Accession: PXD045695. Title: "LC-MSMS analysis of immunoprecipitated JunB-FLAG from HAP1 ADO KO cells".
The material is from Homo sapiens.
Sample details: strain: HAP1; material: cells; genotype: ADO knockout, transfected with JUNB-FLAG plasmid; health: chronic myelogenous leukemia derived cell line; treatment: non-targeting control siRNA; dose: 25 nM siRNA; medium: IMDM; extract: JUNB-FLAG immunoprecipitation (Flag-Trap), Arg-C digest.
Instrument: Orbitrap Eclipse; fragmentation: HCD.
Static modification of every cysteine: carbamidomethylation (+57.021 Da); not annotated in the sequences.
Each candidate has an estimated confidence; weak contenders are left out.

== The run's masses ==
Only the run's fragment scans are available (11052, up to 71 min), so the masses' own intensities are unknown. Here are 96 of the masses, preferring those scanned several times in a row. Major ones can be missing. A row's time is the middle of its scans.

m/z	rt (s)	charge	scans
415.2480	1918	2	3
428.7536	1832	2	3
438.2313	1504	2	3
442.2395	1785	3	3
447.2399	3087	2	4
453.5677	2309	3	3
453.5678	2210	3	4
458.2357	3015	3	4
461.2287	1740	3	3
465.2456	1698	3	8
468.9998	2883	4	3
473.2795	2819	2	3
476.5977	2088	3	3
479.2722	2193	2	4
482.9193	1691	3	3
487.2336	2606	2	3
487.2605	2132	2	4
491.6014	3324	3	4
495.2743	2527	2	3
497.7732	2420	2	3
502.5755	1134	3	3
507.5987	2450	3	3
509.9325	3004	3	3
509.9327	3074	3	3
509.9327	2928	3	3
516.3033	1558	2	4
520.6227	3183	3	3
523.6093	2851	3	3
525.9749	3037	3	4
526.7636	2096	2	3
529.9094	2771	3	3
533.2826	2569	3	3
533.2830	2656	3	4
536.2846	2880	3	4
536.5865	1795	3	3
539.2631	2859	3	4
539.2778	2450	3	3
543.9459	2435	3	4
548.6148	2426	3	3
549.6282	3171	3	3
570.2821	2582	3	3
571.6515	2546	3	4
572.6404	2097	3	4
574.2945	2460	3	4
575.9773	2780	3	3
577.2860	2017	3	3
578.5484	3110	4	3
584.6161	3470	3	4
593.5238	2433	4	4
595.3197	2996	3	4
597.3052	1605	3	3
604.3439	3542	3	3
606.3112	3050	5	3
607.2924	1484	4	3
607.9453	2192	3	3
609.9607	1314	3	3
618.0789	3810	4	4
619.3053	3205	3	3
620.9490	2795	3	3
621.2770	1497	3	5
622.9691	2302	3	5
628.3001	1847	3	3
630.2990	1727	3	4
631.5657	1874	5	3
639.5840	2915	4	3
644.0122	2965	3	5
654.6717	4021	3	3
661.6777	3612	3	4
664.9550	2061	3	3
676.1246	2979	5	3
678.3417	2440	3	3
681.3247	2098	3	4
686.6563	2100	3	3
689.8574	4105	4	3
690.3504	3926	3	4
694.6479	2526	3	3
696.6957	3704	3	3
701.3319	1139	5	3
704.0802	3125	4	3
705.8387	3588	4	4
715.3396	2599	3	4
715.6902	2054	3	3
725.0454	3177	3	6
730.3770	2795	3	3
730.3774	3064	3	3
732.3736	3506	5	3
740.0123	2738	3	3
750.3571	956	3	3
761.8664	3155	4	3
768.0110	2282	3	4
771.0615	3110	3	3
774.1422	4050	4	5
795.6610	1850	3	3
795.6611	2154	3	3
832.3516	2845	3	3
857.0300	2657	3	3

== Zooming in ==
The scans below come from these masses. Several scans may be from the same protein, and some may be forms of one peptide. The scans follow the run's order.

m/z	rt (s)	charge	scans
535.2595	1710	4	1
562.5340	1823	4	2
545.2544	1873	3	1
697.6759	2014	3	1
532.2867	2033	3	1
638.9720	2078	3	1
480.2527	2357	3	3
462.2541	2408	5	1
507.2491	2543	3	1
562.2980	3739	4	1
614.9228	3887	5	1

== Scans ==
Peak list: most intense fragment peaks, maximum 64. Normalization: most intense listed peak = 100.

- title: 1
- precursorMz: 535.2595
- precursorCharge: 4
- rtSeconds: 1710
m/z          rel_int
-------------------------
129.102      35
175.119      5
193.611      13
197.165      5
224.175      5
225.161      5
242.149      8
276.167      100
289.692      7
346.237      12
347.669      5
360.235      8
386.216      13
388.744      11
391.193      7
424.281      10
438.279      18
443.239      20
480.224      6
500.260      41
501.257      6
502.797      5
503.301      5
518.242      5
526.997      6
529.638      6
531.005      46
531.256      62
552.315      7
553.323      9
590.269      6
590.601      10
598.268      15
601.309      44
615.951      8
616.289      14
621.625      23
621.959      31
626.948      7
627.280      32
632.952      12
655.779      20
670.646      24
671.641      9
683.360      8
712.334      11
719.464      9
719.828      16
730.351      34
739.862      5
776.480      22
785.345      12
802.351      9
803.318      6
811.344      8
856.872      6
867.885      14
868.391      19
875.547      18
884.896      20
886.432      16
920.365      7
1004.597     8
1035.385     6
Assignments: 175.119 y1, 224.175 b2-H2O, 225.161 b2-NH3, 276.167 y2, 391.193 y3, 480.224 y11³⁺, 518.242 y8²⁺, 531.005 prec-NH3⁴⁺, 531.256 prec-NH3⁴⁺ iso1, 552.315 b5-NH3, 590.269 y14³⁺, 590.601 y14³⁺ iso1, 598.268 y9²⁺, 621.625 b15³⁺, 621.959 b15³⁺ iso1, 632.952 y15³⁺, 655.779 y10²⁺, 670.646 y16³⁺, 683.360 b6-NH3, 719.828 y11²⁺, 785.345 y12²⁺, 884.896 y14²⁺, 886.432 y7-H2O
Putative peptide: KLQAQMKDCMRELDDTR
Assignment confidence: 0.99
From: Myosin-9 (MYH9, P35579)
Likely also present: KLHNILGVETGGPGGR, 3+, precursor 535.63. Ions: 386.216 y4, 443.239 y5, 500.260 y6, 601.309 y7, 730.351 y8, 776.480 b7, 875.547 b8, 1004.597 b9

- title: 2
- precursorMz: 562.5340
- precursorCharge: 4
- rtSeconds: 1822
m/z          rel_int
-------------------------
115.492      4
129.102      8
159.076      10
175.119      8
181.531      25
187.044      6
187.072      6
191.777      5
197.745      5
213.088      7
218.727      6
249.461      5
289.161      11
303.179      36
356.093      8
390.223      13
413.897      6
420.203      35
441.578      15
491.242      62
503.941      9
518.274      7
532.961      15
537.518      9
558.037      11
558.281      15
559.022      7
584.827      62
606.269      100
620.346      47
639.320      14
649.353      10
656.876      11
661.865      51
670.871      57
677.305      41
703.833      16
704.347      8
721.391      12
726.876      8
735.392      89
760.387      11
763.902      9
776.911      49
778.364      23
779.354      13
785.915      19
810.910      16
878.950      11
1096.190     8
Assignments: 159.076 DA-CO internal, 175.119 y1, 187.072 DA internal, 289.161 y2, 390.223 b9³⁺, 413.897 b10³⁺, 420.203 y3, 491.242 y4, 558.037 prec-H2O⁴⁺, 558.281 prec-NH3⁴⁺, 584.827 b9²⁺, 606.269 y5, 620.346 b10²⁺, 661.865 b11-H2O²⁺, 670.871 b11²⁺, 677.305 y6, 726.876 b12-NH3²⁺, 735.392 b12²⁺, 776.911 b13-H2O²⁺, 778.364 y7, 785.915 b13²⁺, 878.950 b15²⁺
Putative peptide: RKLQRELEDATETADAMNR
Assignment confidence: 0.99
From: Myosin-9 (MYH9, P35579)

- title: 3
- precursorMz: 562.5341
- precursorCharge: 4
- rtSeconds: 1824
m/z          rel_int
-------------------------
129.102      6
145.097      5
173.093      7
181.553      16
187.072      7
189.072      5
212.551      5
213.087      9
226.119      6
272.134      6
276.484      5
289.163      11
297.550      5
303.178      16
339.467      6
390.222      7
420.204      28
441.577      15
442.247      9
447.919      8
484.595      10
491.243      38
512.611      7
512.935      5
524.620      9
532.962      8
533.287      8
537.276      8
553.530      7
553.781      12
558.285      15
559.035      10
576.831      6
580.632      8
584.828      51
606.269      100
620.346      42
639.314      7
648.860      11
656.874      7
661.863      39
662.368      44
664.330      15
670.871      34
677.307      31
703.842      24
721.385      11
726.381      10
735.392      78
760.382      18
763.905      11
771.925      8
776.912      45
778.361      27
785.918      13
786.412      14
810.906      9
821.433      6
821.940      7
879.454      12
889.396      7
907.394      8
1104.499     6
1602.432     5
Same precursor as scan 2 and at about the same time. Recurring here: scan 2's b12²⁺, b13²⁺, y2, y3, y4, y5, y6 and y7.
Assignments: 145.097 AT-CO internal, 173.093 AT internal, 187.072 DA internal, 272.134 y2-NH3, 289.163 y2, 390.222 b9³⁺, 420.204 y3, 491.243 y4, 558.285 prec-NH3⁴⁺, 584.828 b9²⁺, 606.269 y5, 620.346 b10²⁺, 661.863 b11-H2O²⁺, 662.368 b11-H2O²⁺ iso1, 670.871 b11²⁺, 677.307 y6, 726.381 b12-H2O²⁺, 735.392 b12²⁺, 776.912 b13-H2O²⁺, 778.361 y7, 785.918 b13²⁺, 821.433 b14²⁺, 821.940 b14²⁺ iso1, 889.396 y8-H2O, 907.394 y8
Putative peptide: RKLQRELEDATETADAMNR
Assignment confidence: 0.99
From: Myosin-9 (MYH9, P35579)

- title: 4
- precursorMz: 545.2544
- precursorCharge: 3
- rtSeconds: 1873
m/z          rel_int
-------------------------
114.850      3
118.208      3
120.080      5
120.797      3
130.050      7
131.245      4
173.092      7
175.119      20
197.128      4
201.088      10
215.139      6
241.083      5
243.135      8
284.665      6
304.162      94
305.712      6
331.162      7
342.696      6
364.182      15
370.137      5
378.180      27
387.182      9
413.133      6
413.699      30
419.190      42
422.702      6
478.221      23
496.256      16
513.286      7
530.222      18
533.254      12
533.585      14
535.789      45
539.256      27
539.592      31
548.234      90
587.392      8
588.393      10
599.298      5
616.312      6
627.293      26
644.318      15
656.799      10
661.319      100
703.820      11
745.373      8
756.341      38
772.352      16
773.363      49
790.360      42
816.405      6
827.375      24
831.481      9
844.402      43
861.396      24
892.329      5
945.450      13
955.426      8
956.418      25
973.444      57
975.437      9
Assignments: 173.092 EA-CO internal, 175.119 y1, 201.088 EA internal, 215.139 EL-CO internal, 243.135 EL internal, 304.162 y2, 331.162 y5²⁺, 378.180 b6-H2O²⁺, 387.182 b6²⁺, 413.699 b7-H2O²⁺, 419.190 y3, 422.702 b7²⁺, 478.221 b8-H2O²⁺, 496.256 b4-NH3, 513.286 b4, 530.222 y4-H2O, 539.256 prec-H2O³⁺, 539.592 prec-H2O³⁺ iso1, 548.234 y4, 627.293 b5-NH3, 644.318 b5, 656.799 b11-H2O²⁺, 661.319 y5, 703.820 y11²⁺, 745.373 a6, 756.341 b6-NH3, 772.352 y6-H2O, 773.363 b6, 790.360 y6, 816.405 a7, 827.375 b7-NH3, 844.402 b7, 861.396 y7, 945.450 a8, 955.426 b8-H2O, 956.418 b8-NH3, 973.444 b8
Putative peptide: QVREMEAELEDER
Assignment confidence: 0.99
From: Myosin-9 (MYH9, P35579)

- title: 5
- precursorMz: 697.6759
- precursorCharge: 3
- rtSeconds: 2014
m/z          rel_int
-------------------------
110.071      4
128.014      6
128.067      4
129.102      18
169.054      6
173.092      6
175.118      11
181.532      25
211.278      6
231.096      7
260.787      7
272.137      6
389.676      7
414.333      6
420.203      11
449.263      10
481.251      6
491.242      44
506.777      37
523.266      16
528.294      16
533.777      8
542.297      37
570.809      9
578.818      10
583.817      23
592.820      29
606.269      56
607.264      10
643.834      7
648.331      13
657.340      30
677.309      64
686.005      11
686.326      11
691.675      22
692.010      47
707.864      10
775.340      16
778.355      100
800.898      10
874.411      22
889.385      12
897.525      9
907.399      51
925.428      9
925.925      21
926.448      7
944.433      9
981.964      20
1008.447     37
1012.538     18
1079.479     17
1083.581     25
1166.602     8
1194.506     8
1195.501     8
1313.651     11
Against scan 2, this peptide measures about 156.10 Da lighter. Recurring here: scan 2's y1, y3, y4, y5, y6 and y7. Moved by the same mass, divided by the ion's charge: that scan's b9²⁺ to 506.777 (b8²⁺ here), b10²⁺ to 542.297 (b9²⁺ here), b11²⁺ to 592.820 (b10²⁺ here), b12²⁺ to 657.340 (b11²⁺ here), b13²⁺ to 707.864 (b12²⁺ here).
Assignments: 173.092 AT internal, 175.118 y1, 231.096 TE internal, 272.137 y2-NH3, 389.676 y7²⁺, 420.203 y3, 449.263 b7²⁺, 491.242 y4, 506.777 b8²⁺, 533.777 b9-NH3²⁺, 542.297 b9²⁺, 583.817 b10-H2O²⁺, 592.820 b10²⁺, 606.269 y5, 648.331 b11-H2O²⁺, 657.340 b11²⁺, 677.309 y6, 691.675 prec-H2O³⁺, 692.010 prec-NH3³⁺, 707.864 b12²⁺, 778.355 y7, 800.898 b14²⁺, 889.385 y8-H2O, 897.525 b7, 907.399 y8, 925.428 y16²⁺, 981.964 y17²⁺, 1008.447 y9, 1012.538 b8, 1079.479 y10, 1083.581 b9, 1194.506 y11, 1195.501 y11 iso1
Putative peptide: KLQRELEDATETADAMNR
Assignment confidence: 0.99
From: Myosin-9 (MYH9, P35579)

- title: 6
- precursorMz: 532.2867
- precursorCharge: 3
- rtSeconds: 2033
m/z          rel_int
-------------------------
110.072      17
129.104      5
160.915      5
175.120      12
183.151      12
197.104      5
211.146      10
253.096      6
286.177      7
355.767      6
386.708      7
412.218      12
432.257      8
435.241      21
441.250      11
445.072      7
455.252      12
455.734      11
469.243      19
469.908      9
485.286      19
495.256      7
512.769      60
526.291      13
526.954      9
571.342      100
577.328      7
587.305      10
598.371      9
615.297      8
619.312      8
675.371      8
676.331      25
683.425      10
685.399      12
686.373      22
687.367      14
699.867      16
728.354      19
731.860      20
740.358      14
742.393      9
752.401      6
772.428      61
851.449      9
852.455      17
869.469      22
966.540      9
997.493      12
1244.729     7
Assignments: 110.072 H immonium, 175.120 y1, 183.151 PL-CO internal, 211.146 PL internal, 253.096 HD internal, 286.177 y4²⁺, 412.218 y6²⁺, 455.252 b8²⁺, 455.734 y7²⁺, 485.286 b4, 512.769 b9²⁺, 526.291 prec-H2O³⁺, 571.342 y4, 598.371 b5, 685.399 b6, 686.373 y5, 772.428 b7, 997.493 y8
Putative peptide: RLSQLSSHDPLWR
Assignment confidence: 0.99
From: F-box only protein 3 (FBXO3, Q9UK99)

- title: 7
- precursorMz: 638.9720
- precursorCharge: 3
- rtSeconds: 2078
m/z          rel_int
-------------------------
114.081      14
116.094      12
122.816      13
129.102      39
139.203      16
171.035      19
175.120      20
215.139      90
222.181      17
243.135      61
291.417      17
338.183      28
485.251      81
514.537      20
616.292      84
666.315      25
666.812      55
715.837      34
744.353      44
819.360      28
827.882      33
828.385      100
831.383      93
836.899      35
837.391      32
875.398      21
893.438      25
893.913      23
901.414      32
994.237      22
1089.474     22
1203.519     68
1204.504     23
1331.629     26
Assignments: 175.120 y1, 215.139 a2, 243.135 b2, 338.183 y2, 485.251 y3, 616.292 y4, 666.315 y10²⁺, 715.837 b12²⁺, 744.353 y5, 827.882 y13-H2O²⁺, 828.385 y13-NH3²⁺, 831.383 y6, 836.899 y13²⁺, 901.414 y14²⁺, 1089.474 y8, 1203.519 y9, 1331.629 y10
Putative peptide: LEQNVKNEESQMFYR
Assignment confidence: 0.99
From: FAST kinase domain-containing protein 3, mitochondrial (FASTKD3, Q14CZ7)

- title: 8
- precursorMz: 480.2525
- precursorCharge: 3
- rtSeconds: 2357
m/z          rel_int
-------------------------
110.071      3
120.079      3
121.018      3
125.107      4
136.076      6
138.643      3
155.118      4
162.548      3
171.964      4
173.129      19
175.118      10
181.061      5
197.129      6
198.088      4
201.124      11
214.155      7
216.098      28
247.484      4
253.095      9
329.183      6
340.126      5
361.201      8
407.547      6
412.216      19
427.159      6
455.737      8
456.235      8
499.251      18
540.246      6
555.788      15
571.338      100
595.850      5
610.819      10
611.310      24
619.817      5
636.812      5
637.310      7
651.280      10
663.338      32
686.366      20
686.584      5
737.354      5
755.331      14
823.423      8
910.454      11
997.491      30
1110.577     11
Against scan 6, this peptide measures about 156.10 Da lighter. The peaks in common include that scan's y1, y4, y5, y6²⁺, y7²⁺ and y8. Shifted by that mass: scan 6's b4 to 329.183 (b3 here).
Assignments: 110.071 H immonium, 173.129 a2, 175.118 y1, 198.088 SQ-H2O internal, 201.124 b2, 216.098 SQ internal, 253.095 HD internal, 329.183 b3, 340.126 SHD internal, 361.201 y2, 412.216 y6²⁺, 427.159 SSHD internal, 455.737 y7²⁺, 456.235 y7²⁺ iso1, 499.251 y8²⁺, 555.788 y9²⁺, 571.338 y4, 610.819 y10-H2O²⁺, 611.310 y10-NH3²⁺, 619.817 y10²⁺, 663.338 y11²⁺, 686.366 y5, 823.423 y6, 910.454 y7, 997.491 y8, 1110.577 y9
Putative peptide: LSQLSSHDPLWR
Assignment confidence: 0.99
From: F-box only protein 3 (FBXO3, Q9UK99)

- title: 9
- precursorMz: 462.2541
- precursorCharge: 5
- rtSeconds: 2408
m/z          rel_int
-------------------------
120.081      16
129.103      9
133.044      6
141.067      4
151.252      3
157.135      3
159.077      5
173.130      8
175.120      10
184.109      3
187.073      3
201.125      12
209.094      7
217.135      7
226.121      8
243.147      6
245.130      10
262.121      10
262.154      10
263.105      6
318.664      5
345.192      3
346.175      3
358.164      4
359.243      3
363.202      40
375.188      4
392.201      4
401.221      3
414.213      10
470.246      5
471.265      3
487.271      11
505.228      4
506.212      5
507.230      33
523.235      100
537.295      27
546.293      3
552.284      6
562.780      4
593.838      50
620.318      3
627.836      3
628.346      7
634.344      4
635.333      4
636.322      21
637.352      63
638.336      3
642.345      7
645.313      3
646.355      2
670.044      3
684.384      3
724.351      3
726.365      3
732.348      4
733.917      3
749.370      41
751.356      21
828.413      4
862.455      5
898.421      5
Assignments: 159.077 a2, 175.120 y1, 187.073 b2, 470.246 y8-NH3²⁺, 552.284 y4-NH3, 562.780 y10-NH3²⁺, 627.836 y11²⁺, 638.336 y5-H2O, 646.355 y17³⁺, 670.044 y18³⁺, 684.384 y12²⁺, 733.917 y13²⁺, 828.413 y7
Putative peptide: GELANEVKVLLQGKGDSEHKR
Assignment confidence: 0.90
From: Myosin-9 (MYH9, P35579)
Likely also present: NKPFFDICTSR, 3+, precursor 462.23. Ions: 243.147 b2, 262.154 y2, 363.202 y3, 487.271 b4, 523.235 y4, 634.344 b5, 636.322 y5, 749.370 b6, 862.455 b7, 898.421 y7

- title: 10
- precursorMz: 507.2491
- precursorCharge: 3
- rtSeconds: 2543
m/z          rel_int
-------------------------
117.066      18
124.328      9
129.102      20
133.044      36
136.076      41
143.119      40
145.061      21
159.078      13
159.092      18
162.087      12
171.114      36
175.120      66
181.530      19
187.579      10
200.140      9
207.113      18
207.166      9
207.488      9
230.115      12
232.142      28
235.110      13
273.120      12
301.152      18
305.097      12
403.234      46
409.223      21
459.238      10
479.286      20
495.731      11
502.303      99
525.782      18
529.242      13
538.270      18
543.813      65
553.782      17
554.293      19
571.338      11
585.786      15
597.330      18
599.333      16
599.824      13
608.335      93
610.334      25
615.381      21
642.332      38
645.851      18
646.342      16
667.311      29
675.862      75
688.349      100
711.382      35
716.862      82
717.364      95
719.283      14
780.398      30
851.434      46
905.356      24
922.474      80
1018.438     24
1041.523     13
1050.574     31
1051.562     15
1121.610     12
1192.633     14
Assignments: 117.066 a2, 133.044 C(cam) immonium, 145.061 b2, 159.092 W immonium, 175.120 y1, 273.120 y2-NH3, 305.097 b3, 403.234 y3, 459.238 y10³⁺, 479.286 y7²⁺, 502.303 y4, 543.813 y8²⁺, 599.333 y9-H2O²⁺, 599.824 y9-NH3²⁺, 608.335 y9²⁺, 615.381 y5, 688.349 y10²⁺, 716.862 y11²⁺, 717.364 y11²⁺ iso1, 719.283 b6, 905.356 b7, 1018.438 b8
Putative peptide: SGCEERWLVIDR
Assignment confidence: 0.99
From: Acyl-CoA (8-3)-desaturase (FADS1, O60427)
Likely also present: VASAAAKAALEEFSR, 3+, precursor 507.61. Ions: 171.114 b2, 409.223 y3, 538.270 y4, 667.311 y5, 780.398 y6, 851.434 y7, 922.474 y8, 1121.610 y10

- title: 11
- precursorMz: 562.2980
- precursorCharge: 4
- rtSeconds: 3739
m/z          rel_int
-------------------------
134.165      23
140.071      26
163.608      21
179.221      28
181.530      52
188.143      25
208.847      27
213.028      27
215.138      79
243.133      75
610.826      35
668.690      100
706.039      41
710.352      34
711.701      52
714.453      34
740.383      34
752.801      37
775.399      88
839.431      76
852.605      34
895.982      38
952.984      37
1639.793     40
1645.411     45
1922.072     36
Assignments: 215.138 a2, 243.133 b2, 668.690 y17³⁺, 711.701 y18³⁺, 775.399 y13²⁺, 839.431 y14²⁺, 895.982 y15²⁺, 952.984 y16²⁺
Putative peptide: LEVNLQAMKAQFERDLQGR
Assignment confidence: 0.90
From: Myosin-9 (MYH9, P35579)

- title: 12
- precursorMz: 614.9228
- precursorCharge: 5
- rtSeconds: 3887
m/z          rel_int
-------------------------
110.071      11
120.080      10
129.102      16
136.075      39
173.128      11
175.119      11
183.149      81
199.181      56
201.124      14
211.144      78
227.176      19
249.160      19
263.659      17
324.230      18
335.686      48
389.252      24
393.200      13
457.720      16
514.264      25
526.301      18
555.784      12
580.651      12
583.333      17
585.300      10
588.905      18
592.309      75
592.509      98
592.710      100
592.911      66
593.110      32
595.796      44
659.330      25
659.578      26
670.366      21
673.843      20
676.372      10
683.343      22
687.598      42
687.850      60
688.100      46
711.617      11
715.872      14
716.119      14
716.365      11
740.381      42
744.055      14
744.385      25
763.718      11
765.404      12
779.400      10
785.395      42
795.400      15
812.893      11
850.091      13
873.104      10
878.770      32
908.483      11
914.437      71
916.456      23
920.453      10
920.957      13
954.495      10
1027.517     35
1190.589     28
Assignments: 110.071 H immonium, 136.075 Y immonium, 173.128 LS-CO internal, 175.119 y1, 183.149 a2, 199.181 LL-CO internal, 201.124 LS internal, 211.144 b2, 227.176 LL internal, 263.659 y4²⁺, 324.230 b3, 335.686 y6²⁺, 389.252 y3, 393.200 y7²⁺, 457.720 y8²⁺, 514.264 y9²⁺, 583.333 y5, 592.309 y26⁵⁺, 592.509 y26⁵⁺ iso1, 592.710 y26⁵⁺ iso2, 592.911 y26⁵⁺ iso3, 595.796 y10²⁺, 670.366 y6, 673.843 y12²⁺, 785.395 y7, 812.893 y14²⁺, 878.770 y23³⁺, 914.437 y8, 916.456 y24³⁺, 920.453 y16²⁺, 920.957 y16²⁺ iso1, 1027.517 y9, 1190.589 y10
Putative peptide: IPLLSDLTHQISKDYGVYLEDSGHTLR
Assignment confidence: 0.99
From: Peroxiredoxin-4 (PRDX4, Q13162)

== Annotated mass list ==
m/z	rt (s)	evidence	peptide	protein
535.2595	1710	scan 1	KLQAQMKDCMRELDDTR	MYH9
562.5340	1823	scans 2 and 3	RKLQRELEDATETADAMNR	MYH9
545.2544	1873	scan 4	QVREMEAELEDER	MYH9
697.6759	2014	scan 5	KLQRELEDATETADAMNR	MYH9
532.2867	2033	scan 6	RLSQLSSHDPLWR	FBXO3
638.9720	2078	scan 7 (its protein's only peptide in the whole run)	LEQNVKNEESQMFYR	FASTKD3 (rests on one peptide)
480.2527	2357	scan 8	LSQLSSHDPLWR	FBXO3
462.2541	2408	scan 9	GELANEVKVLLQGKGDSEHKR	MYH9
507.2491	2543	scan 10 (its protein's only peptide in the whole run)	SGCEERWLVIDR	FADS1 (rests on one peptide)
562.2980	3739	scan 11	LEVNLQAMKAQFERDLQGR	MYH9
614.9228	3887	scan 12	IPLLSDLTHQISKDYGVYLEDSGHTLR	PRDX4

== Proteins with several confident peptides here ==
- Scans 1, 2, 3, 4, 5, 9 and 11: 6 peptides of Myosin-9 (MYH9, P35579). These scans cover residues 1227-1247, 1558-1576, 1590-1602, 1642-1658 and 1894-1912 of its 1960 residues.
- Scans 6 and 8: 2 peptides of F-box only protein 3 (FBXO3, Q9UK99). These scans cover residues 42-54 of its 471 residues.